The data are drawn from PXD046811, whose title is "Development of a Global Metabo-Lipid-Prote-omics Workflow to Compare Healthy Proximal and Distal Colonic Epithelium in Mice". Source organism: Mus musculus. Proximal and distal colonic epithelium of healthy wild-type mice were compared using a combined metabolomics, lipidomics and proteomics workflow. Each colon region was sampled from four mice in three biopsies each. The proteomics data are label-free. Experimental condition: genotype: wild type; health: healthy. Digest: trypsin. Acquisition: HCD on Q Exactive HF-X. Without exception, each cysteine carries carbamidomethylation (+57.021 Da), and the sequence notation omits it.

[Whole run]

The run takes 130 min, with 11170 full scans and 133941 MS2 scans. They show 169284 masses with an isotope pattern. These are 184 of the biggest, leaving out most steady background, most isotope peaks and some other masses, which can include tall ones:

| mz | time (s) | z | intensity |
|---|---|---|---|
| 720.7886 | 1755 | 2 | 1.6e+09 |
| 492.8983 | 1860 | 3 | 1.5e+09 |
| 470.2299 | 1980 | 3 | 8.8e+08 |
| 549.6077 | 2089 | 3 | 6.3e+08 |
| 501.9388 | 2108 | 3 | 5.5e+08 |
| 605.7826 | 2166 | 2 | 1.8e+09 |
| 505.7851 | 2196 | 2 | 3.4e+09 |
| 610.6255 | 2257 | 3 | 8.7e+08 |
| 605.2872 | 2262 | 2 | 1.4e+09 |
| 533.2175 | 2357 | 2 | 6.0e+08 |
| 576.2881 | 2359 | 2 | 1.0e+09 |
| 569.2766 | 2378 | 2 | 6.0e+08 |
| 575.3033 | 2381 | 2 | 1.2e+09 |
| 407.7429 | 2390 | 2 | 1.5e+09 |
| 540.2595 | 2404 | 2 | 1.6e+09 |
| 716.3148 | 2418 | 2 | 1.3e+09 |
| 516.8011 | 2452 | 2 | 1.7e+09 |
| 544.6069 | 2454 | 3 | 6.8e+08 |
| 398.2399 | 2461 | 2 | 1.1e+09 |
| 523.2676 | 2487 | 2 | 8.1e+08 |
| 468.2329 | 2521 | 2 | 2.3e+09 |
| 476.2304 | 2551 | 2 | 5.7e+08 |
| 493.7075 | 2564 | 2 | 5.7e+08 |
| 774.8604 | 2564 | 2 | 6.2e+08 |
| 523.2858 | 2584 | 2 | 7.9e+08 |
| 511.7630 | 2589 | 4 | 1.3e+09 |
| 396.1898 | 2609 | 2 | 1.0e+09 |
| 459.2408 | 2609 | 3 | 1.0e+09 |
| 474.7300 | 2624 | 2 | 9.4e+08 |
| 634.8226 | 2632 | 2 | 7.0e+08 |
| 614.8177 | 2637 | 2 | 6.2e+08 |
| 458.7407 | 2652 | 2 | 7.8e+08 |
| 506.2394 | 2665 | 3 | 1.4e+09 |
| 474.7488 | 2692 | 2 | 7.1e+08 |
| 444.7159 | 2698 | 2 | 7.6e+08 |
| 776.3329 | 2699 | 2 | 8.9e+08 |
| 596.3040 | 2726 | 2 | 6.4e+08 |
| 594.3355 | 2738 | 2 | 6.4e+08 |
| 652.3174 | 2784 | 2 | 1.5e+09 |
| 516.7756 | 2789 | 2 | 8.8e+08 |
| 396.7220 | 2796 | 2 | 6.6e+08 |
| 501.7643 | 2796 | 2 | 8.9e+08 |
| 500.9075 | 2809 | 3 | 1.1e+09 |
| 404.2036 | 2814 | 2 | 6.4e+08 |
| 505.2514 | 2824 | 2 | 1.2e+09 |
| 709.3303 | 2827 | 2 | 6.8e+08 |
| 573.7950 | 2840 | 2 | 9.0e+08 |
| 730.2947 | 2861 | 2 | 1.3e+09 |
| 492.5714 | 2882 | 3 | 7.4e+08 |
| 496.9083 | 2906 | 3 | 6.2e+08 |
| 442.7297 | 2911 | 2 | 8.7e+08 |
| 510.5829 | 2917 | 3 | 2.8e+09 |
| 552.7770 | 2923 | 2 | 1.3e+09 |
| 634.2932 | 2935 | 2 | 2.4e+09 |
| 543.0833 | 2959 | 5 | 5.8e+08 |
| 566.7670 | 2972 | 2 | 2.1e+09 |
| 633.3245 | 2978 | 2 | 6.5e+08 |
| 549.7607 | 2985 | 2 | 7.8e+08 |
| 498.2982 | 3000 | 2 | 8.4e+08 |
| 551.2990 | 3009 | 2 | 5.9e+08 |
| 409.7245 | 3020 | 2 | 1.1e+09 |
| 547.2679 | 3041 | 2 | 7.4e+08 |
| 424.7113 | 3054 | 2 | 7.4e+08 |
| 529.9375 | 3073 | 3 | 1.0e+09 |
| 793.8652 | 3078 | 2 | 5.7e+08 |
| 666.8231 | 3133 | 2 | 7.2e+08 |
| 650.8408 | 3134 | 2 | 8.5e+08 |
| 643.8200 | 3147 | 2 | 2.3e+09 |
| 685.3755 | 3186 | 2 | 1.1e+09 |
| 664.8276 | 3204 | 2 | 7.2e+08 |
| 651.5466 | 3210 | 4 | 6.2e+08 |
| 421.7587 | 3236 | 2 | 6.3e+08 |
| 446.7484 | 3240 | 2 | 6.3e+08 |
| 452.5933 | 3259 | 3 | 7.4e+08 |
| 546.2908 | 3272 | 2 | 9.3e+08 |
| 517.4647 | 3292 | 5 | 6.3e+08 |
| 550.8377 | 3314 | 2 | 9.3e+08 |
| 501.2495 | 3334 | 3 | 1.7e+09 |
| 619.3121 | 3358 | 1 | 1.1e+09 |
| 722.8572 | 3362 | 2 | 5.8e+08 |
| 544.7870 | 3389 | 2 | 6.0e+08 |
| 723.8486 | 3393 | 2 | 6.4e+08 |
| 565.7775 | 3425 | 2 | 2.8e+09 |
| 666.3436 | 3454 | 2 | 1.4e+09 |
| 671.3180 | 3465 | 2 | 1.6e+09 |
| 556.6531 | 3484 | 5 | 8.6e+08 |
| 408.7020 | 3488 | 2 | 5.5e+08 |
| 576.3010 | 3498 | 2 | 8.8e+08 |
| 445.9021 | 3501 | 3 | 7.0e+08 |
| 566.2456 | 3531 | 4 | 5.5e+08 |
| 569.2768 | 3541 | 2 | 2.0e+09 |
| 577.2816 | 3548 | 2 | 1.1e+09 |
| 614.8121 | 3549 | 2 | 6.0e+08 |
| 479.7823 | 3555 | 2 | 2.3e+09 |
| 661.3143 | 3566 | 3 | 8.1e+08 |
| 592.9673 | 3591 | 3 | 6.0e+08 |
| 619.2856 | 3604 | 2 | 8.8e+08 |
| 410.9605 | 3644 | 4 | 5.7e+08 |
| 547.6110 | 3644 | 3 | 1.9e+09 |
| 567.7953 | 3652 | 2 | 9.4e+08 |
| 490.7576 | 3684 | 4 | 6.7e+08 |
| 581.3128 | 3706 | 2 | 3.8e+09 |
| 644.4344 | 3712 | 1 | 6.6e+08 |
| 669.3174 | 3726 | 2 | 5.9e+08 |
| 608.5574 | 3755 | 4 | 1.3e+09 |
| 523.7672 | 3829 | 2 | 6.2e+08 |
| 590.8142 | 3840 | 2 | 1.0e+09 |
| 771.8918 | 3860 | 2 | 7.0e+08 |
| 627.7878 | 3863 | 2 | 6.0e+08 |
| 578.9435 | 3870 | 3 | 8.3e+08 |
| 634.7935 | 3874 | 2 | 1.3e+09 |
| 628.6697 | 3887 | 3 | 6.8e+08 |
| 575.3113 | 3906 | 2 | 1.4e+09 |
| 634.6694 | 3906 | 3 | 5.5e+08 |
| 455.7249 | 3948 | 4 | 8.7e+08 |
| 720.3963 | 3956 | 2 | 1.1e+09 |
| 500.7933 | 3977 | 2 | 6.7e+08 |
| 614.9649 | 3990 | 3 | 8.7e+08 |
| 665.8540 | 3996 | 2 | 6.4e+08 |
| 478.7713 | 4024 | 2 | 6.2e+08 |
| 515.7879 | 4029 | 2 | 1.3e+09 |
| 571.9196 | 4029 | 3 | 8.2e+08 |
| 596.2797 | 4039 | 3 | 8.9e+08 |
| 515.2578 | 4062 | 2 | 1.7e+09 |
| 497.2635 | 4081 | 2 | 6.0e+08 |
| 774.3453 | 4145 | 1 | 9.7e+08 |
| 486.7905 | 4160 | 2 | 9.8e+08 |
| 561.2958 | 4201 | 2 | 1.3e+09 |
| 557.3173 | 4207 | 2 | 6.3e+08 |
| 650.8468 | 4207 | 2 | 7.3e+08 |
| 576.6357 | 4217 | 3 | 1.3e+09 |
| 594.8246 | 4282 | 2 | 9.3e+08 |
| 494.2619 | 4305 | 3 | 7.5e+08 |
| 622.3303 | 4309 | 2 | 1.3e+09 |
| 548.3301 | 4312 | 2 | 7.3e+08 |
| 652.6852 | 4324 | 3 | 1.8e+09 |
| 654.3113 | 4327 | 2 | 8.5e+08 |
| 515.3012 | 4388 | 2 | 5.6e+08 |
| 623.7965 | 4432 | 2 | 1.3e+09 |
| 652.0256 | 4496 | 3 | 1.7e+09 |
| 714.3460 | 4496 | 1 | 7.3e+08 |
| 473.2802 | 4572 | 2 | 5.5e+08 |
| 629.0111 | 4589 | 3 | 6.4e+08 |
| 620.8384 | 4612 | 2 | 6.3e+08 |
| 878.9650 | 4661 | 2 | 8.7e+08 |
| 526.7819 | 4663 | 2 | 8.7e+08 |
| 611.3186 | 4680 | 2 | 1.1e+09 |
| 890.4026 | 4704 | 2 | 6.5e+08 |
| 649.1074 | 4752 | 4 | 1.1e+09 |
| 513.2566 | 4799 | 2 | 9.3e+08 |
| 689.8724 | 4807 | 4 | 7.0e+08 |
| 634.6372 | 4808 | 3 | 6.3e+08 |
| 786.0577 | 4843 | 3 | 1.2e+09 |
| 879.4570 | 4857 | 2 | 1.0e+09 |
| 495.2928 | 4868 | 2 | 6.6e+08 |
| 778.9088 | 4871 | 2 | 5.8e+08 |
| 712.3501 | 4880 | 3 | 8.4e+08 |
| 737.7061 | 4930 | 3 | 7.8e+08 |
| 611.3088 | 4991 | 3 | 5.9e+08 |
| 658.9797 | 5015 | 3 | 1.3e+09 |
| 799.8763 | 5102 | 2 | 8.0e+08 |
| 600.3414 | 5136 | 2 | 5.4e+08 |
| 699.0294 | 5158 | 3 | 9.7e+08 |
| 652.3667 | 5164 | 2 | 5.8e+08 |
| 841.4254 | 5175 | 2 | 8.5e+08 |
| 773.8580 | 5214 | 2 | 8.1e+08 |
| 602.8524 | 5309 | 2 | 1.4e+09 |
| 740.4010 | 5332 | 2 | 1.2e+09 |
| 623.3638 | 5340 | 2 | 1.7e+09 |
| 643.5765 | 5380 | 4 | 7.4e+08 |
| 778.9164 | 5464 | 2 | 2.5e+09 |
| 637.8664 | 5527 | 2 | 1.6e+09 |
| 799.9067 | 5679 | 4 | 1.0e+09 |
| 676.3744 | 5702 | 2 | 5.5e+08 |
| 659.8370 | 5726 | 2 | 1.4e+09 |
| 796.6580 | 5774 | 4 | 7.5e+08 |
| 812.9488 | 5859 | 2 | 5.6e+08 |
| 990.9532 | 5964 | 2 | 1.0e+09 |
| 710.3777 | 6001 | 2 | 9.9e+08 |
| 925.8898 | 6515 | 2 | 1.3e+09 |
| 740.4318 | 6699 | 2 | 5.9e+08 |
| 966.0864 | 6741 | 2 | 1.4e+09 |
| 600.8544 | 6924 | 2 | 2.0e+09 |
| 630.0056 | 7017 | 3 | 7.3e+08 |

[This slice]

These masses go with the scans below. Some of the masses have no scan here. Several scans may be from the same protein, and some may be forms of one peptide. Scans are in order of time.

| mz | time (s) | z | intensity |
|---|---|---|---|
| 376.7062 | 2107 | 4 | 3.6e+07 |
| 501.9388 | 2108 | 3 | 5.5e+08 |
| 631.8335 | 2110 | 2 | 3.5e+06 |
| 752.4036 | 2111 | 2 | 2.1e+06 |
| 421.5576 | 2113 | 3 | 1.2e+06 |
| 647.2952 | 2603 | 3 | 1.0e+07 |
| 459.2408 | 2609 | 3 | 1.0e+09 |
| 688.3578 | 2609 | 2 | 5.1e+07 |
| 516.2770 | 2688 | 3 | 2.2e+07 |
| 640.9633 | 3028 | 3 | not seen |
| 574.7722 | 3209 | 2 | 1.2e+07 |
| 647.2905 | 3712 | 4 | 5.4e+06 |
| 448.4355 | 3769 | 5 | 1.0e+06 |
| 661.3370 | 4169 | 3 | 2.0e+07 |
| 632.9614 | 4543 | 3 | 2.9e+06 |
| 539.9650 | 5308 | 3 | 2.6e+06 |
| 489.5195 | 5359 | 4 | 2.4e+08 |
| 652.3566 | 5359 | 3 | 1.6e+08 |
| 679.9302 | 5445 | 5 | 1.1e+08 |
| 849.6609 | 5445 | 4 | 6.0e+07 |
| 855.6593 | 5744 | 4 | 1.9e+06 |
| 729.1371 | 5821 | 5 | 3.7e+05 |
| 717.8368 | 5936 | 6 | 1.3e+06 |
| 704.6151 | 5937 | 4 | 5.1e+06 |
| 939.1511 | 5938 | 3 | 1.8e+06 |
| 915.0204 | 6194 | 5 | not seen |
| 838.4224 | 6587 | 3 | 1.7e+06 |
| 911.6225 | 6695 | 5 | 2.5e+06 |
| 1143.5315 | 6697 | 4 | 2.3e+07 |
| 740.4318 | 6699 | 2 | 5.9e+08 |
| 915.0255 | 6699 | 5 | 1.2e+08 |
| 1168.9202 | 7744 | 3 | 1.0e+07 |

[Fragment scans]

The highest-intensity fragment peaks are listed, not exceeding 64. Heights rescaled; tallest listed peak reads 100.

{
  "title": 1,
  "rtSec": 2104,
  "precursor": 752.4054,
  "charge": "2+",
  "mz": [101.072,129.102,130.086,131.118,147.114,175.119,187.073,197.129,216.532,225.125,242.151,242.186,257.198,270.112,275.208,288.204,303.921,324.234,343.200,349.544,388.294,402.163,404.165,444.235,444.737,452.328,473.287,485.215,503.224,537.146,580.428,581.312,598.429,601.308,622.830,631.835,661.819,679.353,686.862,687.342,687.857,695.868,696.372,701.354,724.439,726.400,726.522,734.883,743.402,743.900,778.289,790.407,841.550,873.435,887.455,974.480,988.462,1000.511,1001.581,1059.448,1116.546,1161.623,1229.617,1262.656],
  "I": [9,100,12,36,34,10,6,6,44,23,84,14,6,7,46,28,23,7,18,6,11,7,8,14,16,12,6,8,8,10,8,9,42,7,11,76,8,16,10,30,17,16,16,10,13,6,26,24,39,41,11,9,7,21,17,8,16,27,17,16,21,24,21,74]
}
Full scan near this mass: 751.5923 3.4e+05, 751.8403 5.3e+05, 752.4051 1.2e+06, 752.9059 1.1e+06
Interpreted peaks: 101.07 (Imm-Q); 129.10 (y1-H2O); 130.09 (y1-NH3); 147.11 (y1); 225.13 (b2-NH3); 242.15 (b2); 242.19 (int(LK)); 257.20 (y2-H2O); 275.21 (y2); 343.20 (b3); 388.29 (y3); 452.33 (int(KPLL)); 485.22 (b4-H2O); 503.22 (b4); 537.15 (int(TCCD)); 581.31 (y9++); 598.43 (y5); 622.83 (y10-H2O++); 631.84 (y10++); 679.35 (b11++); 686.86 (y11-H2O++); 687.34 (y11-NH3++); 695.87 (y11++); 696.37 (y11++ iso1); 726.52 (y6); 743.40 (precursor-H2O++); 743.90 (precursor-NH3++); 778.29 (b6); 841.55 (y7); 1001.58 (y8); 1161.62 (y9); 1229.62 (b10); 1262.66 (y10)
Proposed peptide: LQTCCDKPLLKK
Estimated confidence: 0.99

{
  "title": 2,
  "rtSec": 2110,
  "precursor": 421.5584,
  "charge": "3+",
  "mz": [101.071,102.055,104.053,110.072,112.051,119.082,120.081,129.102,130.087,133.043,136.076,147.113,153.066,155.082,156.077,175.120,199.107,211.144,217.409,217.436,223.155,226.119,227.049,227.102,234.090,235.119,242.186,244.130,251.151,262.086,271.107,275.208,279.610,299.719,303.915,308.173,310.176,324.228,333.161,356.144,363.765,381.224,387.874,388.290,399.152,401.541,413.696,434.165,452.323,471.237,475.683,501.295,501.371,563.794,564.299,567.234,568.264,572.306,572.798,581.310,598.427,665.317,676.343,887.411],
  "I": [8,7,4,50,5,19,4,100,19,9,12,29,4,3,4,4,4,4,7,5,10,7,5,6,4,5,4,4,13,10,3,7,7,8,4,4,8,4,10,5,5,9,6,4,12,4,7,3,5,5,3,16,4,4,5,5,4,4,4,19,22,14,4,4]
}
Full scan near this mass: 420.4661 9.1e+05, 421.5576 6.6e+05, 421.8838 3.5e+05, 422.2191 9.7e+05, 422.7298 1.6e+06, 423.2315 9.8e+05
Relative to scan 1, the neutral mass is about 241.14 Da lighter. The two peak together, so the shorter may have broken off the longer in the ion source. The peaks in common include scan 1's y1, y2, y3, y5 and y9++. Moved by the same mass: scan 1's b4 to 262.09 (b2 here).
Interpreted peaks: 129.10 (y1-H2O); 130.09 (y1-NH3); 133.04 (Imm-C(cam)); 147.11 (y1); 234.09 (a2); 262.09 (b2); 275.21 (y2); 299.72 (y5++); 324.23 (int(PLL)); 363.77 (y6++); 387.87 (y9+++); 388.29 (y3); 452.32 (int(KPLL)); 501.30 (y8++); 501.37 (y4); 572.31 (y9-H2O++); 572.80 (y9-NH3++); 581.31 (y9++); 598.43 (y5)
Proposed peptide: TCCDKPLLKK
Estimated confidence: 0.99

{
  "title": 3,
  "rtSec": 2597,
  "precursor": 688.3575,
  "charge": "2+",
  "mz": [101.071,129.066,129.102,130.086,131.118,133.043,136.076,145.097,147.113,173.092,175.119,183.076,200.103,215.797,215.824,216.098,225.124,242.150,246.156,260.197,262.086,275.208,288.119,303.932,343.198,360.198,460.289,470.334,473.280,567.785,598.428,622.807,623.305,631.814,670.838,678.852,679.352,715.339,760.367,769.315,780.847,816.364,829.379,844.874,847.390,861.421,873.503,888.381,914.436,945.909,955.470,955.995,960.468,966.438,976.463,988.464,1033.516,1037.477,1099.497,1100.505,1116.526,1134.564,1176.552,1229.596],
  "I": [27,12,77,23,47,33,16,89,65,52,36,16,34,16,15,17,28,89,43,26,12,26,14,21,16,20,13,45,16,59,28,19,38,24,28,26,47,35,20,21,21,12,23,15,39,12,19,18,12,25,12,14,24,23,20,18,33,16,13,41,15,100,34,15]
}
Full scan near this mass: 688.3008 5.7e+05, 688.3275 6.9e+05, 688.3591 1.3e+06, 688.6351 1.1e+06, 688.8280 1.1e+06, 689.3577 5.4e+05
Against scan 1, this peptide measures about 128.10 Da lighter. The peaks in common include scan 1's b2, b3, b10 and y1. Moved by the same mass: scan 1's y3 to 260.20 (y2 here), y5 to 470.33 (y4 here), y6 to 598.43 (y5 here), y9 to 1033.52 (y8 here), y10 to 1134.56 (y9 here).
Interpreted peaks: 101.07 (Imm-Q); 129.10 (y1-H2O); 130.09 (y1-NH3); 133.04 (Imm-C(cam)); 147.11 (y1); 225.12 (b2-NH3); 242.15 (b2); 260.20 (y2); 343.20 (b3); 470.33 (y4); 567.79 (y9++); 598.43 (y5); 622.81 (y10-H2O++); 623.31 (y10-NH3++); 631.81 (y10++); 679.35 (precursor-H2O++); 1033.52 (y8); 1099.50 (b9-NH3); 1116.53 (b9); 1134.56 (y9); 1229.60 (b10)
Proposed peptide: LQTCCDKPLLK
Estimated confidence: 0.99
Looks chimeric with: TADSGAYTCVAHNPAGEDAR (3+), giving 173.09 (b2); 175.12 (y1); 246.16 (y2); 288.12 (b3); 715.34 (y7); 829.38 (y8); 966.44 (y9); 1037.48 (y10)

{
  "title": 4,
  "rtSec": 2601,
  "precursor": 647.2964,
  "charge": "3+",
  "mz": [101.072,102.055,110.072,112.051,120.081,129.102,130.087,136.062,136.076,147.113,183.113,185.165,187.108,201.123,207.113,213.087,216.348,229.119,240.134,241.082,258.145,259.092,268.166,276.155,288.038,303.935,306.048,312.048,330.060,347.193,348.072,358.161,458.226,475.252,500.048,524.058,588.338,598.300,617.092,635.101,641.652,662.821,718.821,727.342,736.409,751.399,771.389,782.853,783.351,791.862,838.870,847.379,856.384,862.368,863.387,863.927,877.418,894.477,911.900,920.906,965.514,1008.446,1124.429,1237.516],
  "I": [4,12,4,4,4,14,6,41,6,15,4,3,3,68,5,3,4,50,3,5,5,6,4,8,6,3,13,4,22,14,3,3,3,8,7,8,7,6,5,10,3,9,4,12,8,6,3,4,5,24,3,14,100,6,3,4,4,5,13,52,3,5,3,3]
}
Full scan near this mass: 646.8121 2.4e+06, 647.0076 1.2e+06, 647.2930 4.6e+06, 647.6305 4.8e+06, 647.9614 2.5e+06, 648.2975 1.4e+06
Interpreted peaks: 101.07 (Imm-Q); 102.06 (Imm-E); 129.10 (y1-H2O); 130.09 (y1-NH3); 136.08 (Imm-Y); 147.11 (y1); 201.12 (a2); 229.12 (b2); 241.08 (int(EE-H2O)); 258.15 (y2-H2O); 259.09 (int(EE)); 276.16 (y2); 347.19 (y3); 358.16 (b3); 458.23 (y4-NH3); 475.25 (y4); 588.34 (y5); 598.30 (y9++); 662.82 (y10++); 727.34 (y11++); 751.40 (y6); 782.85 (y12-H2O++); 783.35 (y12-NH3++); 791.86 (y12++); 847.38 (y13-H2O++); 856.38 (y13++); 911.90 (y14-H2O++); 920.91 (y14++)
Proposed peptide: VEEEEERCQYLQAEK
Estimated confidence: 0.99

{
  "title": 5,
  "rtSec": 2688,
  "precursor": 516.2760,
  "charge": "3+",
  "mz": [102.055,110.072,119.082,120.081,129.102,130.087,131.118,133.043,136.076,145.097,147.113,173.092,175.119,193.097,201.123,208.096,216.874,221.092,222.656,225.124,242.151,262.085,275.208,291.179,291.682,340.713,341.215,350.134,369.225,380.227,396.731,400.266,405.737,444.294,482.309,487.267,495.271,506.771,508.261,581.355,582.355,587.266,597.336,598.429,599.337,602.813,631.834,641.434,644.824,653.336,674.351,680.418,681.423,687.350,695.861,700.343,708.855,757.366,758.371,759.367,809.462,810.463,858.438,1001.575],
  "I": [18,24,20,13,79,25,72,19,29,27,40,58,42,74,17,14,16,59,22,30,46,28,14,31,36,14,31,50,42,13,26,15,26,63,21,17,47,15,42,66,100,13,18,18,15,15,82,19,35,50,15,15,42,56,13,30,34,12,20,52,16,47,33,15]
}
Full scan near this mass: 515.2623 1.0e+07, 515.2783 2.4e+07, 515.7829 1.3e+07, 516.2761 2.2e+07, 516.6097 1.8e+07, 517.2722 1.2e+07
Interpreted peaks: 129.10 (y1-H2O); 130.09 (y1-NH3); 133.04 (Imm-C(cam)); 147.11 (y1); 225.12 (b2-NH3); 242.15 (b2); 275.21 (y2); 598.43 (y5); 602.81 (y9++); 644.82 (y10-NH3++); 653.34 (y10++); 708.86 (y11-NH3++)
Proposed peptide: LQTCCDK(+43.01)PLLKK
Estimated confidence: 0.35

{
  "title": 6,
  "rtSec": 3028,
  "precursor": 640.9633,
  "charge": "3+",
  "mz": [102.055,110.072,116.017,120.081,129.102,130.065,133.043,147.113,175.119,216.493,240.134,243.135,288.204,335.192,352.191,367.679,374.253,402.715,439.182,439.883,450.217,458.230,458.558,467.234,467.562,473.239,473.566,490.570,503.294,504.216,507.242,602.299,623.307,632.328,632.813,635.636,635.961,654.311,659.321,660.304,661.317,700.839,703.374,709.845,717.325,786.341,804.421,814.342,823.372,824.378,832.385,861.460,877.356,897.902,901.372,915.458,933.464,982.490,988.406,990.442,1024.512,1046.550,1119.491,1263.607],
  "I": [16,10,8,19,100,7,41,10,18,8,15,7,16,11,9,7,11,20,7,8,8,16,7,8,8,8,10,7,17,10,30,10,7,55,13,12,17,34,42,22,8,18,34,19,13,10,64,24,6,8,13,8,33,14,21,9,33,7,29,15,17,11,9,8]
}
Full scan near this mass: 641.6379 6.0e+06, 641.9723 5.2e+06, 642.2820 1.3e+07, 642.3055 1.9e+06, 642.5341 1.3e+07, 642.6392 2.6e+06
Interpreted peaks: 102.06 (Imm-E); 133.04 (Imm-C(cam)); 175.12 (y1); 352.19 (y6++); 374.25 (y3); 402.72 (y7++); 458.23 (y8-H2O++); 467.23 (y8++); 503.29 (y4); 504.22 (int(CLET)); 703.37 (y6); 804.42 (y7); 823.37 (y15++); 915.46 (y8-H2O); 933.46 (y8); 1046.55 (y9); 1263.61 (y11)
Proposed peptide: KM(+15.99)ED(-18.01)GVGCLETAEEAKR
Estimated confidence: 0.50
Other candidates: KM(+15.99)E(-18.01)DGVGCLETAEEAKR, probability 0.35
The peaks do not settle the modification site.

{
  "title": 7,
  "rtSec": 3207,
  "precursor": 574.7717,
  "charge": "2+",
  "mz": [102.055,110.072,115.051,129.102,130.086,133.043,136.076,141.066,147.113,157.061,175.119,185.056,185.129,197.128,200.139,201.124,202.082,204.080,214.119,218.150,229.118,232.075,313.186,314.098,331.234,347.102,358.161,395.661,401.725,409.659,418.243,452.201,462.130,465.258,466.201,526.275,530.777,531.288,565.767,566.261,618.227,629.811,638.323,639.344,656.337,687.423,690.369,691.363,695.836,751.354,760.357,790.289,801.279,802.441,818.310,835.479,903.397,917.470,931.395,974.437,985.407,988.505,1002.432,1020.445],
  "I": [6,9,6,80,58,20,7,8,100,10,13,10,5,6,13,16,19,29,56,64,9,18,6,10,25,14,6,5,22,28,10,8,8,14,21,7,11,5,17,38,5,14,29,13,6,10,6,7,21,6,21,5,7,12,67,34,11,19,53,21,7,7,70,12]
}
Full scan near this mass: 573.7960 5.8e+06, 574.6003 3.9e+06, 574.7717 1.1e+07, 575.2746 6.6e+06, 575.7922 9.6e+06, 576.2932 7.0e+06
Interpreted peaks: 102.06 (Imm-E); 129.10 (y1-H2O); 130.09 (y1-NH3); 133.04 (a1); 147.11 (y1); 185.13 (int(LA)); 200.14 (y2-H2O); 201.12 (y2-NH3); 204.08 (a2); 218.15 (y2); 232.08 (b2); 331.23 (y3); 347.10 (b3); 401.73 (y7++); 409.66 (b7++); 462.13 (b4); 466.20 (b8++); 565.77 (precursor-H2O++); 566.26 (precursor-NH3++); 618.23 (b5); 801.28 (b7-NH3); 802.44 (y7); 818.31 (b7); 903.40 (a8); 917.47 (y8); 931.40 (b8); 974.44 (a9); 985.41 (b9-NH3); 988.51 (y9); 1002.43 (b9)
Proposed peptide: CADDRAELAK
Estimated confidence: 0.99

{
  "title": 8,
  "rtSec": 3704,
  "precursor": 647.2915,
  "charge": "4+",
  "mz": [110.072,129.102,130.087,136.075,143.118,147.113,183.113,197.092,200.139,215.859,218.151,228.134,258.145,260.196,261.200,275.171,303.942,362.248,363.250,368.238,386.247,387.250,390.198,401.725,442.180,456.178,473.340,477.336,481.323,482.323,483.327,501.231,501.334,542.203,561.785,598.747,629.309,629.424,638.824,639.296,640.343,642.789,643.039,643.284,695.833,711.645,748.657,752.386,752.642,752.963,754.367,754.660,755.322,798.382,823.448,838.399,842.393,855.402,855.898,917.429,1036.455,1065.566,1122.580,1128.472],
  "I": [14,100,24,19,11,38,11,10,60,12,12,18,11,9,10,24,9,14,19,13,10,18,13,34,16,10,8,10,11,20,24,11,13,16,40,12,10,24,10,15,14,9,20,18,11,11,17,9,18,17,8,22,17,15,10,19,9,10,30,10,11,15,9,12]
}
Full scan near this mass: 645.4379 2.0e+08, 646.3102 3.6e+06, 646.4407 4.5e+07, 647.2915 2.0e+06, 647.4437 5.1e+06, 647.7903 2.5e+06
Against scan 7, the neutral mass is about 1437.61 Da heavier. The peaks in common include scan 7's y1, y2 and y7++. Moved by the same mass, divided by the ion's charge: that scan's b7++ to 1128.47 (b19++ here).
Interpreted peaks: 110.07 (Imm-H); 129.10 (y1-H2O); 130.09 (y1-NH3); 147.11 (y1); 197.09 (b2); 200.14 (y2-H2O); 218.15 (y2); 401.73 (y7++); 456.18 (b7++); 542.20 (b9++); 598.75 (b10++); 639.30 (y11++); 642.79 (precursor-H2O++++); 643.04 (precursor-NH3++++); 643.28 (precursor-NH3++++ iso1); 695.83 (y12++); 711.65 (y18+++); 752.39 (y13++); 752.64 (b19+++); 754.66 (y19+++); 838.40 (y15++); 1128.47 (b19++)
Proposed peptide: VN(-17.03)KECCHGDLLECADDRAELAK
Estimated confidence: 0.70

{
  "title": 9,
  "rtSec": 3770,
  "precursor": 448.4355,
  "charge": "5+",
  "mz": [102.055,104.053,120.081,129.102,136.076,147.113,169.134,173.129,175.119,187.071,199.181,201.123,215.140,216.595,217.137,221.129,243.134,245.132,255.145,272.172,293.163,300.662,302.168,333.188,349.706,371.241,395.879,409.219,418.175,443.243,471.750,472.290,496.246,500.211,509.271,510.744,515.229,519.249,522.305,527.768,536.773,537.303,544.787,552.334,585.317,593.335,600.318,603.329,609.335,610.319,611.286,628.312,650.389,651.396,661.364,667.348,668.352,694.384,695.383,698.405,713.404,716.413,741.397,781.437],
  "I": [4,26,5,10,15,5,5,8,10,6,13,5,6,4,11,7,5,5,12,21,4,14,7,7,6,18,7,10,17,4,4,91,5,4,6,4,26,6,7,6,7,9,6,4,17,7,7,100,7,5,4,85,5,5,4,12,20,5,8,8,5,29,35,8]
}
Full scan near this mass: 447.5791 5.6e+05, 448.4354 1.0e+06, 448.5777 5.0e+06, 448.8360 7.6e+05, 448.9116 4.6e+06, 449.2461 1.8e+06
Interpreted peaks: 102.06 (Imm-E); 120.08 (b2-H2O++); 175.12 (y1); 221.13 (y5+++); 443.24 (y7-NH3++); 509.27 (y8++); 510.74 (b9-NH3++); 519.25 (b9++); 544.79 (y9++); 661.36 (y5)
Proposed peptide: QKHSQAVEELADQLEQTKR
Estimated confidence: 0.90
Looks chimeric with: KCEPIIMTVPR (3+), giving 272.17 (y2); 371.24 (y3); 418.18 (b3); 472.29 (y4); 515.23 (b4); 603.33 (y5); 628.31 (b5); 716.41 (y6); 741.40 (b6)

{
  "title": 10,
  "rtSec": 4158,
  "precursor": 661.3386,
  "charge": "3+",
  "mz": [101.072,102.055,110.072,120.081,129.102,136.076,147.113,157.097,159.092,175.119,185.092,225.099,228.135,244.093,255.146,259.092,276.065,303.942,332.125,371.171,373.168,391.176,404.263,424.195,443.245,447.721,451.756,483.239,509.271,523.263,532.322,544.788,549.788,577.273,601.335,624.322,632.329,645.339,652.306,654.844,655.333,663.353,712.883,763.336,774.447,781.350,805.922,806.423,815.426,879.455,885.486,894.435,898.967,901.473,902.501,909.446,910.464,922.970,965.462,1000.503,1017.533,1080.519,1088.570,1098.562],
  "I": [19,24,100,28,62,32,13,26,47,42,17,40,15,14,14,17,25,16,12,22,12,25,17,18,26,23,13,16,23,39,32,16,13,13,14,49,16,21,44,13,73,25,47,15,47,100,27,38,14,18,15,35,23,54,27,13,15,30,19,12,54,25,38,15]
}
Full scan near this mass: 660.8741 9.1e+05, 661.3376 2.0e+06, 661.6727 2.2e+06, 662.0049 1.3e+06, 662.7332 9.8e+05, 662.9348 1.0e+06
Compared with scan 9, the neutral mass is about 256.15 Da lighter. Recurring here: that scan's y1, y8++ and y9++. Moved by the same mass, divided by the ion's charge: that scan's b9++ to 391.18 (b7++ here).
Interpreted peaks: 101.07 (Imm-Q); 102.06 (Imm-E); 110.07 (Imm-H); 175.12 (y1); 225.10 (b2); 244.09 (int(DQ)); 259.09 (int(EE)); 391.18 (b7++); 404.26 (y3); 424.20 (b4); 443.25 (y7-NH3++); 447.72 (b8++); 451.76 (y7++); 483.24 (b9++); 509.27 (y8++); 523.26 (b5); 532.32 (y4); 544.79 (y9++); 601.34 (y10++); 652.31 (b6); 655.33 (precursor-H2O+++); 763.34 (b7-H2O); 774.45 (y6); 781.35 (b7); 806.42 (y14-H2O++); 815.43 (y14++); 879.46 (y15++); 885.49 (y7-NH3); 894.44 (b8); 902.50 (y7); 922.97 (y16++); 965.46 (b9); 1000.50 (y8-NH3); 1017.53 (y8); 1088.57 (y9)
Proposed peptide: HSQAVEELADQLEQTKR
Estimated confidence: 0.99

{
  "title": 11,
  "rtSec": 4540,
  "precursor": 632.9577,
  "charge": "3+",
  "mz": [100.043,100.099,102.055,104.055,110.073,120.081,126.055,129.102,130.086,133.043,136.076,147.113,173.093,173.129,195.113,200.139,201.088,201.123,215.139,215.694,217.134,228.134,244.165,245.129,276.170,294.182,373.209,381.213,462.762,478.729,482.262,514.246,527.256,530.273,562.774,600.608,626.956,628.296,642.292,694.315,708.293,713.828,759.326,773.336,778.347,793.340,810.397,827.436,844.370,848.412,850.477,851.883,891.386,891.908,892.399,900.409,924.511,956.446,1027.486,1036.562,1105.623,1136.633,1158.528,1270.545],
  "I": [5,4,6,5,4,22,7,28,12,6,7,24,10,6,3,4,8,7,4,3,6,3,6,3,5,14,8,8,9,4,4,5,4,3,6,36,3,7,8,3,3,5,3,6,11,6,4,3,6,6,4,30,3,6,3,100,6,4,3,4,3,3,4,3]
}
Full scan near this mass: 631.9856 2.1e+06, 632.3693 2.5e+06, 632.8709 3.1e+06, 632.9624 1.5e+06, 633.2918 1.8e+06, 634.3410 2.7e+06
Interpreted peaks: 102.06 (Imm-E); 104.06 (Imm-M); 120.08 (Imm-F); 129.10 (y1-H2O); 130.09 (y1-NH3); 133.04 (Imm-C(cam)); 147.11 (y1); 173.09 (int(EA-CO)); 195.11 (b2); 201.09 (int(EA)); 217.13 (int(PF-CO)); 245.13 (int(PF)); 276.17 (y2-H2O); 294.18 (y2); 381.21 (y3); 482.26 (y4); 527.26 (b9++); 530.27 (int(PFER)); 562.77 (b10++); 600.61 (y15+++); 626.96 (precursor-H2O+++); 628.30 (b11++); 642.29 (y5); 713.83 (y12++); 773.34 (y6); 778.35 (y13++); 793.34 (b14-H2O++); 844.37 (y7); 851.88 (y14++); 900.41 (y15++); 1270.55 (y11)
Proposed peptide: PPFERPEAEAMCTSFK
Estimated confidence: 0.99

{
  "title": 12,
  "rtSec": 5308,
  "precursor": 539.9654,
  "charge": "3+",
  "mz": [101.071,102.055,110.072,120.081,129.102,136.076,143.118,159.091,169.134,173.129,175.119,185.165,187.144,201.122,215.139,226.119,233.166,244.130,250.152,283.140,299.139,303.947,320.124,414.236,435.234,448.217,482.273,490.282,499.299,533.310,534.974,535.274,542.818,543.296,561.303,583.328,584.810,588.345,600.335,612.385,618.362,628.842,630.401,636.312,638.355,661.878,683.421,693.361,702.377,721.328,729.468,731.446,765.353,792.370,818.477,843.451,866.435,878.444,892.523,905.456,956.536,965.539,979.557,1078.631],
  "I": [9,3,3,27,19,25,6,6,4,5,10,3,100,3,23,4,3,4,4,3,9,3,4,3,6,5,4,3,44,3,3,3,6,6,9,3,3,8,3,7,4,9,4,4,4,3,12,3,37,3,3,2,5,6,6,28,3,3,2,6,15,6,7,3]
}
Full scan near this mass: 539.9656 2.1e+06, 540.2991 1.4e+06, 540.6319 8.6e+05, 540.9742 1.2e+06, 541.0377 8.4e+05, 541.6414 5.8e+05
Interpreted peaks: 120.08 (Imm-F); 175.12 (y1); 187.14 (a2); 215.14 (b2); 244.13 (int(DK)); 250.15 (y4++); 320.12 (int(FGD)); 414.24 (int(GDKL)); 448.22 (int(FGDK)); 482.27 (y4-NH3); 499.30 (y4); 542.82 (y9++); 600.34 (y10++); 612.39 (y5); 628.84 (y11++); 683.42 (y6); 702.38 (y12++); 843.45 (y7); 956.54 (y8)
Proposed peptide: TLFGDKLCAIPNLR
Estimated confidence: 0.99

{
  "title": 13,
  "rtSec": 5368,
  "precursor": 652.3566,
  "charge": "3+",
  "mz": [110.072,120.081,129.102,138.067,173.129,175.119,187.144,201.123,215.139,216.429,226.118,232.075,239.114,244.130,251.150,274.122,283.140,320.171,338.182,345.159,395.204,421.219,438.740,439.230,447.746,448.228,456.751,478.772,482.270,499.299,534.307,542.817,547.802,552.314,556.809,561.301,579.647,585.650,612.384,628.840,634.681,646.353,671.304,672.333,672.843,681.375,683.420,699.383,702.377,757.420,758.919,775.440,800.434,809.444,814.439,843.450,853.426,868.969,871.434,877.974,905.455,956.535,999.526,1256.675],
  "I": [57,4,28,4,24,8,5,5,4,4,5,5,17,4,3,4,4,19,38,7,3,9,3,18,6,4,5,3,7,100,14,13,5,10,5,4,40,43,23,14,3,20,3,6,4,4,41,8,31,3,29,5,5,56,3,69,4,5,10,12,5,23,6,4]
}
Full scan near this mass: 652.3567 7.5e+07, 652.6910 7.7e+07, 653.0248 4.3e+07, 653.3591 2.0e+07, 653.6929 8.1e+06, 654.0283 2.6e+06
Against scan 12, the neutral mass is about 337.17 Da heavier. The peaks in common include that scan's y4, y5, y6, y7, y8, y9++, y11++ and y12++. Moved by the same mass: scan 12's b2 to 552.31 (b5 here).
Interpreted peaks: 110.07 (Imm-H); 120.08 (Imm-F); 173.13 (a2); 175.12 (y1); 187.14 (int(TL-CO)); 201.12 (b2); 215.14 (int(TL)); 232.08 (int(CA)); 239.11 (int(HT)); 244.13 (int(DK)); 251.15 (int(LH)); 274.12 (int(LC)); 320.17 (b3-H2O); 338.18 (b3); 345.16 (int(LCA)); 421.22 (b4-H2O); 439.23 (b4); 478.77 (y8++); 482.27 (y4-NH3); 499.30 (y4); 534.31 (b5-H2O); 542.82 (y9++); 547.80 (b10-H2O++); 552.31 (b5); 556.81 (b10++); 585.65 (y15+++); 612.38 (y5); 628.84 (y11++); 646.35 (precursor-H2O+++); 681.38 (b6-H2O); 683.42 (y6); 699.38 (b6); 702.38 (y12++); 758.92 (y13++); 800.43 (y14-H2O++); 809.44 (y14++); 843.45 (y7); 853.43 (b8-H2O); 868.97 (y15-H2O++); 871.43 (b8); 877.97 (y15++); 956.54 (y8); 999.53 (b9); 1256.68 (y11)
Proposed peptide: SLHTLFGDKLCAIPNLR
Estimated confidence: 0.99

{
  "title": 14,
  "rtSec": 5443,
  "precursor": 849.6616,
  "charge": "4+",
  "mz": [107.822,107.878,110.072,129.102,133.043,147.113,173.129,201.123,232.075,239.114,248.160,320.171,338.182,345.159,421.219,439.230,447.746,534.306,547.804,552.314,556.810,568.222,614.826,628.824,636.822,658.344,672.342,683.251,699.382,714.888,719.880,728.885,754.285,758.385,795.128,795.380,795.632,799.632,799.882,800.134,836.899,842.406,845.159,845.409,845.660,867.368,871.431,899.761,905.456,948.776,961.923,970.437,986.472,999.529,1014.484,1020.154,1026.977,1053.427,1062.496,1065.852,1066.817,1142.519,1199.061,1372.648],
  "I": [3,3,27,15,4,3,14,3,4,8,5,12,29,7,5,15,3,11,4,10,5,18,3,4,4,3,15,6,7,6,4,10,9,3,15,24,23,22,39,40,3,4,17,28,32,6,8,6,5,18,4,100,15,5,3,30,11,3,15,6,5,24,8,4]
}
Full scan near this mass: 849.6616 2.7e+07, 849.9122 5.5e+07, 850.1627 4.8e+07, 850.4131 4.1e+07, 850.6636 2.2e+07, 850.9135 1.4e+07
Compared with scan 13, this peptide measures about 1440.57 Da heavier. Shared peaks include that scan's b2, b3, b4, b5, b6, b8, b9 and b10++. Moved by the same mass, divided by the ion's charge: scan 13's y8++ to 1199.06 (y20++ here).
Interpreted peaks: 110.07 (Imm-H); 129.10 (y1-H2O); 133.04 (Imm-C(cam)); 147.11 (y1); 173.13 (a2); 201.12 (b2); 232.08 (int(CA)); 239.11 (int(HT)); 248.16 (y2); 320.17 (b3-H2O); 338.18 (b3); 345.16 (int(LCA)); 421.22 (b4-H2O); 439.23 (b4); 534.31 (b5-H2O); 547.80 (b10-H2O++); 552.31 (b5); 556.81 (b10++); 568.22 (y4); 636.82 (b11++); 672.34 (b12++); 683.25 (y5); 699.38 (b6); 719.88 (b13-H2O++); 728.89 (b13++); 754.29 (y6); 799.63 (y27++++); 799.88 (y27++++ iso1); 800.13 (y27++++ iso2); 842.41 (y21+++); 845.16 (precursor-H2O++++); 845.41 (precursor-NH3++++); 845.66 (precursor-NH3++++ iso1); 867.37 (y7); 871.43 (b8); 899.76 (y23+++); 948.78 (y24+++); 961.92 (y16-NH3++); 970.44 (y16++); 986.47 (y25+++); 999.53 (b9); 1020.15 (y26+++); 1026.98 (y17++); 1053.43 (y9); 1062.50 (y18++); 1142.52 (y19++); 1199.06 (y20++)
Proposed peptide: SLHTLFGDKLCAIPNLRENYGELADCCTK
Estimated confidence: 0.99

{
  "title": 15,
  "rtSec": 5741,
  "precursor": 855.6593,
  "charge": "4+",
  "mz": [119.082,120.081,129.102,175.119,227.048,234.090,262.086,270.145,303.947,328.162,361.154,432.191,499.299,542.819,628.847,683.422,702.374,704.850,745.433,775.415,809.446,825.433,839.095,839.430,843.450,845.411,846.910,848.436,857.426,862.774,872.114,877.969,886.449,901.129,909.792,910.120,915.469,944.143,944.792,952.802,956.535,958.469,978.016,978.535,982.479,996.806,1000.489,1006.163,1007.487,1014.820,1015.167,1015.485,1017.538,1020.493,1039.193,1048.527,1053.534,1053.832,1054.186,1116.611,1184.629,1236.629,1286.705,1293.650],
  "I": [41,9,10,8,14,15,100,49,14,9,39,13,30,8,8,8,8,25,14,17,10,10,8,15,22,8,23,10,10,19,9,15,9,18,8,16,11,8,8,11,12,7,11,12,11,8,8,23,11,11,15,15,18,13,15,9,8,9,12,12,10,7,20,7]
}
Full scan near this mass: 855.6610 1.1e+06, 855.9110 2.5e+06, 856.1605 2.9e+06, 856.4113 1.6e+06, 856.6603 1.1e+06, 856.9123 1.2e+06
Interpreted peaks: 120.08 (Imm-F); 175.12 (y1); 234.09 (a2); 262.09 (b2); 361.15 (b3); 432.19 (b4); 499.30 (y4); 542.82 (y9++); 628.85 (y11++); 683.42 (y6); 702.37 (y12++); 809.45 (y14++); 839.10 (y21+++); 839.43 (y21+++ iso1); 843.45 (y7); 862.77 (y22+++); 877.97 (y15++); 886.45 (y23+++); 915.47 (y24+++); 956.54 (y8); 958.47 (y25+++); 978.02 (y17++); 996.81 (y26+++); 1020.49 (y27+++); 1293.65 (y22++)
Proposed peptide: TCVADESAANCDK(+43.01)SLHTLFGDKLCAIPNLR
Estimated confidence: 0.45

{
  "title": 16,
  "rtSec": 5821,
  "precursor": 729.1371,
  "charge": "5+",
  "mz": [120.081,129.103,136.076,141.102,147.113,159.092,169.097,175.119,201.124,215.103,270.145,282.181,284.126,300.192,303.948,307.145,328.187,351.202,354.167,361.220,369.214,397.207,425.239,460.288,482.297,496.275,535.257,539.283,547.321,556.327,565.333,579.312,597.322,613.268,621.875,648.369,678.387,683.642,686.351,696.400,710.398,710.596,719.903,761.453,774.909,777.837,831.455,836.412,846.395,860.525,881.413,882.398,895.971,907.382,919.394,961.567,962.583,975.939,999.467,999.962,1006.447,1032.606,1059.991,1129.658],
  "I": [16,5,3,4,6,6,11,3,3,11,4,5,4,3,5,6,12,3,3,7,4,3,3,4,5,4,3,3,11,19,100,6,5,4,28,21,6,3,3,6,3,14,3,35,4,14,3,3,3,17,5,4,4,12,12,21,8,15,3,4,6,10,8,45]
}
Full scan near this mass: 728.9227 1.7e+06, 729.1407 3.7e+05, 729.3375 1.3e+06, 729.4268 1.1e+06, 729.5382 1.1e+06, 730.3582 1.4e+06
Interpreted peaks: 120.08 (Imm-F); 129.10 (y1-H2O); 147.11 (y1); 307.15 (y2); 535.26 (y4); 613.27 (b16+++); 777.84 (b13++); 846.40 (y15++); 907.38 (y7); 919.39 (b16++); 975.94 (b17++); 1006.45 (y8); 1059.99 (b19++)
Proposed peptide: KAHCLSEVEHDTM(+15.99)PADLPAIAADFVEDQEVCK
Estimated confidence: 0.90

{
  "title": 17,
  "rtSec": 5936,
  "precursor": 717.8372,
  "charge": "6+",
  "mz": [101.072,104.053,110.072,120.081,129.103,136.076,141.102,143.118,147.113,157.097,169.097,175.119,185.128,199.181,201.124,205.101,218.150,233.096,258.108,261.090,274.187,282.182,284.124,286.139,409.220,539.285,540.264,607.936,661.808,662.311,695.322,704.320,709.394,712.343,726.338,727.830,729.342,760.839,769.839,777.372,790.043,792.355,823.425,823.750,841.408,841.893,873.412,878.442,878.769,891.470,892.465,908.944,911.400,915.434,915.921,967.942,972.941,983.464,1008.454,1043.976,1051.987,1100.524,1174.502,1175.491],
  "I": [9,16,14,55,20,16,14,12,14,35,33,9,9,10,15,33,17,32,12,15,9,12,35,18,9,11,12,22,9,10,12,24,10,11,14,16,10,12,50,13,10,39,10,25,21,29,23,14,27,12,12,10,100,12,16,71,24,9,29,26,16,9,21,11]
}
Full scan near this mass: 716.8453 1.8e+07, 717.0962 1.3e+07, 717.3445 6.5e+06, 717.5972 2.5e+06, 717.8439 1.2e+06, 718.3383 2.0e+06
Interpreted peaks: 101.07 (Imm-Q); 104.05 (Imm-M); 110.07 (Imm-H); 120.08 (Imm-F); 129.10 (y1-H2O); 136.08 (Imm-Y); 141.10 (int(PA-CO)); 147.11 (y1); 169.10 (int(PA)); 185.13 (int(AI)); 201.12 (y2-NH3); 205.10 (int(TM-CO)); 218.15 (y2); 233.10 (int(TM)); 258.11 (int(QE)); 282.18 (int(LPA)); 284.12 (int(PAD)); 539.29 (int(PAIAAD)); 607.94 (b16+++); 661.81 (y11-NH3++); 662.31 (y11-NH3++ iso1); 695.32 (b12-H2O++); 704.32 (b12++); 727.83 (y12++); 760.84 (b13-H2O++); 769.84 (b13++); 790.04 (y21+++); 792.36 (y13++); 823.43 (y7); 841.89 (y14++); 911.40 (b16++); 967.94 (b17++); 972.94 (y16++); 983.46 (y8); 1008.45 (y17++); 1043.98 (y18++); 1051.99 (b19++); 1100.52 (y19++)
Proposed peptide: KAHCLSEVEHDTMPADLPAIAADFVEDQEVCKNYAEAK
Estimated confidence: 0.90
Looks chimeric with: MEDGEFWMSFR (2+), giving 175.12 (y1); 261.09 (b2); 409.22 (y3); 540.26 (y4); 726.34 (y5); 873.41 (y6); 1174.50 (y9)

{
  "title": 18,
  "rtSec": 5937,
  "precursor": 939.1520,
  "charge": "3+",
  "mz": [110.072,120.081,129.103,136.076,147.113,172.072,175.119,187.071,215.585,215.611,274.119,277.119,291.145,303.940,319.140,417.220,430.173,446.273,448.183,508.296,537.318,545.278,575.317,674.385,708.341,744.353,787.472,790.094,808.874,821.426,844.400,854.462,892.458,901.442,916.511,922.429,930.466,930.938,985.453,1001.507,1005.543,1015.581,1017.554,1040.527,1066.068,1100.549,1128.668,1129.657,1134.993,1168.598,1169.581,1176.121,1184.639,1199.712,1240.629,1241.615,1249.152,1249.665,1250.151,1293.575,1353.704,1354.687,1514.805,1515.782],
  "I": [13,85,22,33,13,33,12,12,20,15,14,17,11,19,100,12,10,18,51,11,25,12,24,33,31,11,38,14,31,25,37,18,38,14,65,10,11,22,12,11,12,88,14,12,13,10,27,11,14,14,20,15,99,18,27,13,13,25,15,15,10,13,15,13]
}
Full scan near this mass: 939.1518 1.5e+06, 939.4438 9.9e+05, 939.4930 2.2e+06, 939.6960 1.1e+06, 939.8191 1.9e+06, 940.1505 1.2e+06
Interpreted peaks: 120.08 (Imm-F); 129.10 (y1-H2O); 147.11 (y1); 172.07 (b2); 187.07 (int(GE)); 277.12 (int(FE)); 291.15 (a3); 319.14 (b3); 430.17 (b4-H2O); 446.27 (y4); 448.18 (b4); 508.30 (y9++); 575.32 (y5); 674.39 (y6); 744.35 (b14++); 787.47 (y7); 808.87 (b15++); 844.40 (b16++); 916.51 (y8); 1015.58 (y9); 1128.67 (y10); 1176.12 (y22-NH3++); 1184.64 (y22++); 1199.71 (y11); 1240.63 (y23-NH3++); 1249.15 (y23++); 1514.81 (y14)
Proposed peptide: NGFEPASLKEEVGEEAIVELVENGKK
Estimated confidence: 0.99

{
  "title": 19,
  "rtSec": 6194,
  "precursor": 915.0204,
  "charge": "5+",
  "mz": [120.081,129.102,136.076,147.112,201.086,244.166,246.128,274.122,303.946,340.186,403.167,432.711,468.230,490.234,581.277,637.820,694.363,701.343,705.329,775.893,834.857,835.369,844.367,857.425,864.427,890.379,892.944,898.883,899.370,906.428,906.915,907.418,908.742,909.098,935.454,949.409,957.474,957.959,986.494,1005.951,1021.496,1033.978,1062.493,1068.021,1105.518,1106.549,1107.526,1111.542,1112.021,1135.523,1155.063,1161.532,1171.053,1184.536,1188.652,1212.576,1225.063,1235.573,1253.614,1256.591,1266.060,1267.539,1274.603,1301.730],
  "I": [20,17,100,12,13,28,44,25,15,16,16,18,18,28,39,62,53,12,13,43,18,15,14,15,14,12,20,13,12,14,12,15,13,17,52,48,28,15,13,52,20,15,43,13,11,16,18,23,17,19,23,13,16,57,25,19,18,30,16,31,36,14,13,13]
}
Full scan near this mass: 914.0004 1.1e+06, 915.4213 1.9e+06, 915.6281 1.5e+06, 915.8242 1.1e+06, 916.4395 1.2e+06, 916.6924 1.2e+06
Interpreted peaks: 120.08 (Imm-F); 129.10 (y1-H2O); 136.08 (Imm-Y); 147.11 (y1); 201.09 (int(AE)); 244.17 (y2); 246.13 (int(CL-CO)); 274.12 (int(CL)); 340.19 (int(PEL)); 432.71 (b6++); 468.23 (b7++); 581.28 (b9++); 637.82 (b10++); 694.36 (b11++); 775.89 (b12++); 834.86 (y14++); 857.43 (b13++); 890.38 (y15-NH3++); 892.94 (b14++); 898.88 (y15++); 935.45 (b7); 949.41 (y16++); 957.47 (b15++); 1005.95 (y17++); 1021.50 (b16++); 1062.49 (y18++)
Proposed peptide: RHPYFYAPELLYYAEQYNEILTQCCAEADKESCLTPK
Estimated confidence: 0.90

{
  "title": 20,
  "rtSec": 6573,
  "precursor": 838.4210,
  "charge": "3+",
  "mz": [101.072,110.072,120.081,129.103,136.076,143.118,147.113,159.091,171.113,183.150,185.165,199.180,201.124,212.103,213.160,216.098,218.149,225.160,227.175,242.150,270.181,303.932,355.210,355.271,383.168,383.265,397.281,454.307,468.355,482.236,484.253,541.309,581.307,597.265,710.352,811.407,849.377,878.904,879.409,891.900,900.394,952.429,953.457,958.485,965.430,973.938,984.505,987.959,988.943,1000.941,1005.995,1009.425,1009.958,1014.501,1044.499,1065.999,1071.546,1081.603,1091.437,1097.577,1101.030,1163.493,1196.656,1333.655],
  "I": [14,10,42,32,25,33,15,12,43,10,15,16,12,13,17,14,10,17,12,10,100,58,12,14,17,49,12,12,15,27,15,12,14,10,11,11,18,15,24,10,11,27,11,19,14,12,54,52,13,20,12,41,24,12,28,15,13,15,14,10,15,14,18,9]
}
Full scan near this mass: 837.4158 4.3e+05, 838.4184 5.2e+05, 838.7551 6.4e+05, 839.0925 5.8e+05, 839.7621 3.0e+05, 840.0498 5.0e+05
Interpreted peaks: 101.07 (Imm-Q); 110.07 (Imm-H); 120.08 (Imm-F); 129.10 (y1-H2O); 136.08 (Imm-Y); 143.12 (a2); 147.11 (y1); 171.11 (b2); 201.12 (y2-NH3); 218.15 (y2); 270.18 (b3); 355.21 (y3); 355.27 (a4); 383.27 (b4); 397.28 (int(VLIA)); 484.25 (y4); 849.38 (y7); 891.90 (y14-NH3++); 900.39 (y14++); 965.43 (y15-NH3++); 973.94 (y15++); 1000.94 (y16-NH3++); 1066.00 (y17++); 1163.49 (y9-NH3)
Proposed peptide: GLVLIAFSQYLQK(+43.01)CSYDEHAK
Estimated confidence: 0.35

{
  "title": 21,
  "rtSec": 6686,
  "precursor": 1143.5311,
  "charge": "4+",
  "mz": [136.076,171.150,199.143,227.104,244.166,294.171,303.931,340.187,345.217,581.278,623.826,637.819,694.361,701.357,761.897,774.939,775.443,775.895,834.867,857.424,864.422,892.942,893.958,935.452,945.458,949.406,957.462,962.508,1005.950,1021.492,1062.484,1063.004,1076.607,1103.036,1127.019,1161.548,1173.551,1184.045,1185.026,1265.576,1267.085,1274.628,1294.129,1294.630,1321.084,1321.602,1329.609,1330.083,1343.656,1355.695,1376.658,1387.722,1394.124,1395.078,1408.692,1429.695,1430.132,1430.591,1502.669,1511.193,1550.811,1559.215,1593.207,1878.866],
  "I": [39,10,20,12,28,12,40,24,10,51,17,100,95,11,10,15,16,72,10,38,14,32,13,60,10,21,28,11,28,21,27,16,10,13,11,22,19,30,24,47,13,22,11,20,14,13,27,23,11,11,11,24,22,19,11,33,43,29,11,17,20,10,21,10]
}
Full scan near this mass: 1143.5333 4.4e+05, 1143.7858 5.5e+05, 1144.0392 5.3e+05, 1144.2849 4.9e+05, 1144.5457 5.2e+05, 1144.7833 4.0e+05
The same neutral mass as scan 19, at another charge, but 8 min later. The peaks in common include that scan's b14++, b15++, b16++, y2, y14++, y16++, y17++ and y18++.
Interpreted peaks: 136.08 (Imm-Y); 227.10 (int(PE)); 244.17 (y2); 294.17 (b2); 340.19 (int(PEL)); 345.22 (y3); 581.28 (b9++); 637.82 (b10++); 694.36 (b11++); 701.36 (b5); 775.90 (b12++); 834.87 (y14++); 857.42 (b13++); 864.42 (b6); 892.94 (b14++); 935.45 (b7); 945.46 (y8-NH3); 949.41 (y16++); 957.46 (b15++); 962.51 (y8); 1005.95 (y17++); 1021.49 (b16++); 1062.48 (y18++); 1103.04 (b17++); 1127.02 (y19++); 1161.55 (b9); 1184.05 (y20++); 1265.58 (y21++); 1274.63 (b10); 1321.08 (y22-NH3++); 1329.61 (y22++); 1387.72 (b11); 1394.12 (y23++); 1502.67 (y25-NH3++); 1511.19 (y25++)
Proposed peptide: RHPYFYAPELLYYAEQYNEILTQCCAEADKESCLTPK
Estimated confidence: 0.99

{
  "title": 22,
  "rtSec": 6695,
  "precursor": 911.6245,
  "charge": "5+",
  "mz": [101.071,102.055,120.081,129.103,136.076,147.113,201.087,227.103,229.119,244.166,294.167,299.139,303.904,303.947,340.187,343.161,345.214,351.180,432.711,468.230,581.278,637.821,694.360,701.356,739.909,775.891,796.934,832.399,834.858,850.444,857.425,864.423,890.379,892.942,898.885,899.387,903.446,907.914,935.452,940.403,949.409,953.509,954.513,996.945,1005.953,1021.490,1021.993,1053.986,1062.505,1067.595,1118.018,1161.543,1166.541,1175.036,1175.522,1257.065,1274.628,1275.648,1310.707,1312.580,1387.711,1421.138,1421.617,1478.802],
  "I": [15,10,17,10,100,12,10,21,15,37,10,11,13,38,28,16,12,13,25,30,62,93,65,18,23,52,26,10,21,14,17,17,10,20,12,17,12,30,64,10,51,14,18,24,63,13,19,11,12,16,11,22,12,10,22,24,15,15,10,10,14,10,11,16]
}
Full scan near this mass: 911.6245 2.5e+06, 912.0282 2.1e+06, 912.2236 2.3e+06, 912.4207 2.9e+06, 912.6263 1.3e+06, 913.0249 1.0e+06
Compared with scan 19, this peptide measures about 16.98 Da lighter. Shared peaks include scan 19's b16++, y1, y2, y14++, y15++, y16++, y17++ and y18++.
Interpreted peaks: 101.07 (Imm-Q); 102.06 (Imm-E); 120.08 (Imm-F); 129.10 (y1-H2O); 136.08 (Imm-Y); 147.11 (y1); 201.09 (int(AE)); 227.10 (int(PE)); 244.17 (y2); 294.17 (b2); 340.19 (int(PEL)); 345.21 (y3); 351.18 (b5++); 432.71 (b6++); 468.23 (b7++); 581.28 (b9++); 637.82 (b10++); 694.36 (b11++); 701.36 (b5); 775.89 (b12++); 834.86 (y14++); 857.43 (b13++); 864.42 (b6); 890.38 (y15-NH3++); 892.94 (b14++); 898.89 (y15++); 899.39 (y15++ iso1); 935.45 (b7); 940.40 (y16-H2O++); 949.41 (y16++); 996.95 (y17-H2O++); 1005.95 (y17++); 1021.49 (b16++); 1021.99 (b16++ iso1); 1053.99 (y18-NH3++); 1062.51 (y18++); 1118.02 (y19-H2O++); 1161.54 (b9); 1175.52 (y20++); 1257.07 (y21++); 1274.63 (b10); 1312.58 (y22-NH3++); 1387.71 (b11); 1421.14 (y24++)
Proposed peptide: RHPYFYAPELLYYAEQYN(-17.03)EILTQCCAEADKESCLTPK
Estimated confidence: 0.70

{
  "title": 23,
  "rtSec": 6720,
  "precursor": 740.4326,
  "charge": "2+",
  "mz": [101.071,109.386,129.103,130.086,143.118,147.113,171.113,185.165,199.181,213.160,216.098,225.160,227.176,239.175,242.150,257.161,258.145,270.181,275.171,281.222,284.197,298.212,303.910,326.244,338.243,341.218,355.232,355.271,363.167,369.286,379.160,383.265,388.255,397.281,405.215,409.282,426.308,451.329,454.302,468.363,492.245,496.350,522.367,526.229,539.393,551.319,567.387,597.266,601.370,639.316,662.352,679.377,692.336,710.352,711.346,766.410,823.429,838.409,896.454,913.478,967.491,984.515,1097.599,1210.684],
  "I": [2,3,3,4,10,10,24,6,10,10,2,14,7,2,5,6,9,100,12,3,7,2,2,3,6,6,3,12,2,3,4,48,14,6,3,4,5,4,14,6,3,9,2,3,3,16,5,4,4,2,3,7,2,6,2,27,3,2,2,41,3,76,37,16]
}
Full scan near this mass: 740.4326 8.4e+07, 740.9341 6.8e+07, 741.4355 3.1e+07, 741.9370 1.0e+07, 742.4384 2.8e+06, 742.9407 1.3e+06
Interpreted peaks: 101.07 (Imm-Q); 129.10 (y1-H2O); 130.09 (y1-NH3); 143.12 (a2); 147.11 (y1); 171.11 (b2); 185.17 (int(LV-CO)); 199.18 (int(LI-CO)); 213.16 (int(LV)); 216.10 (int(SQ)); 227.18 (int(LI)); 242.15 (int(LQ)); 257.16 (y2-H2O); 258.15 (y2-NH3); 270.18 (b3); 275.17 (y2); 298.21 (int(LIA)); 326.24 (int(LVL)); 355.27 (a4); 363.17 (int(FSQ)); 379.16 (int(SQY)); 383.27 (b4); 388.26 (y3); 397.28 (int(VLIA)); 405.22 (int(QYL)); 492.25 (int(SQYL)); 496.35 (b5); 526.23 (int(FSQY)); 539.39 (a6); 551.32 (y4); 567.39 (b6); 662.35 (y5-NH3); 679.38 (y5); 766.41 (y6); 896.45 (y7-NH3); 913.48 (y7); 967.49 (y8-NH3); 984.52 (y8); 1097.60 (y9); 1210.68 (y10)
Proposed peptide: GLVLIAFSQYLQK
Estimated confidence: 0.99

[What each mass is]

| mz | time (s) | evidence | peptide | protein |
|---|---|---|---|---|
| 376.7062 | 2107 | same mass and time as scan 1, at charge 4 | LQTCCDKPLLKK | Alb |
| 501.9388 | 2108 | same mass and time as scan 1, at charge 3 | LQTCCDKPLLKK | Alb |
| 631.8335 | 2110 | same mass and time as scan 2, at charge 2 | TCCDKPLLKK | Alb |
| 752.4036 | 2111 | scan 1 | LQTCCDKPLLKK | Alb |
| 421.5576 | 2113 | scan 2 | TCCDKPLLKK | Alb |
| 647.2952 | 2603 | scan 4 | VEEEEERCQYLQAEK | Myh9 |
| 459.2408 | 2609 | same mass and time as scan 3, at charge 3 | LQTCCDKPLLK | Alb |
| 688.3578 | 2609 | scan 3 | LQTCCDKPLLK | Alb |
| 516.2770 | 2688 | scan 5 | LQTCCDK(+43.01)PLLKK (only a guess) | Alb, if the peptide is right |
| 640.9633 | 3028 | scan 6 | KM(+15.99)ED(-18.01)GVGCLETAEEAKR (site uncertain) | Myh9 |
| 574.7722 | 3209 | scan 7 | CADDRAELAK | Alb |
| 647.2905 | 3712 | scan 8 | VN(-17.03)KECCHGDLLECADDRAELAK (uncertain) | Alb, if the peptide is right |
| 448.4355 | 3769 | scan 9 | QKHSQAVEELADQLEQTKR | Myh9 |
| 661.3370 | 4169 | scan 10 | HSQAVEELADQLEQTKR | Myh9 |
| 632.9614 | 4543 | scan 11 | PPFERPEAEAMCTSFK | Alb |
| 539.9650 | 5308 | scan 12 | TLFGDKLCAIPNLR | Alb |
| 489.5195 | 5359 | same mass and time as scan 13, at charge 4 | SLHTLFGDKLCAIPNLR | Alb |
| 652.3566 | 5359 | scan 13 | SLHTLFGDKLCAIPNLR | Alb |
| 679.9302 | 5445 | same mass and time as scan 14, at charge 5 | SLHTLFGDKLCAIPNLRENYGELADCCTK | Alb |
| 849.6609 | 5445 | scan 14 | SLHTLFGDKLCAIPNLRENYGELADCCTK | Alb |
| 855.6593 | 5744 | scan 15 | TCVADESAANCDK(+43.01)SLHTLFGDKLCAIPNLR (only a guess) | Alb, if the peptide is right |
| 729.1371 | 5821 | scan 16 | KAHCLSEVEHDTM(+15.99)PADLPAIAADFVEDQEVCK | Alb |
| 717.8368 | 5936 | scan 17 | KAHCLSEVEHDTMPADLPAIAADFVEDQEVCKNYAEAK | Alb |
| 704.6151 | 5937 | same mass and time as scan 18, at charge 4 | NGFEPASLKEEVGEEAIVELVENGKK | Myh9 |
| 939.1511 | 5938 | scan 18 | NGFEPASLKEEVGEEAIVELVENGKK | Myh9 |
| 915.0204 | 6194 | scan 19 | RHPYFYAPELLYYAEQYNEILTQCCAEADKESCLTPK | Alb |
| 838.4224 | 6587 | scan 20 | GLVLIAFSQYLQK(+43.01)CSYDEHAK (only a guess) | Alb, if the peptide is right |
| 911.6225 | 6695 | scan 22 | RHPYFYAPELLYYAEQYN(-17.03)EILTQCCAEADKESCLTPK (uncertain) | Alb, if the peptide is right |
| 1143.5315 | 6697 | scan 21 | RHPYFYAPELLYYAEQYNEILTQCCAEADKESCLTPK | Alb |
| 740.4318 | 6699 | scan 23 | GLVLIAFSQYLQK | Alb |
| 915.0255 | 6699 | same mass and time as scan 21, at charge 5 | RHPYFYAPELLYYAEQYNEILTQCCAEADKESCLTPK | Alb |
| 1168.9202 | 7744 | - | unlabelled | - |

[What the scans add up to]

- Scans 1, 2, 3, 7, 11, 12, 13, 14, 16, 17, 19, 21 and 23: 12 peptides of Albumin (Alb, P07724). These scans cover residues 45-57, 89-117, 137-152, 169-205, 277-286 and 299-347 of its 608 residues. Scans 5, 8, 15, 20 and 22 may belong here too.
- Scans 4, 6, 9, 10 and 18: 5 peptides of Myosin-9 (Myh9, Q8VDD5). These scans cover residues 39-64, 924-938, 1192-1210 and 1372-1388 of its 1960 residues.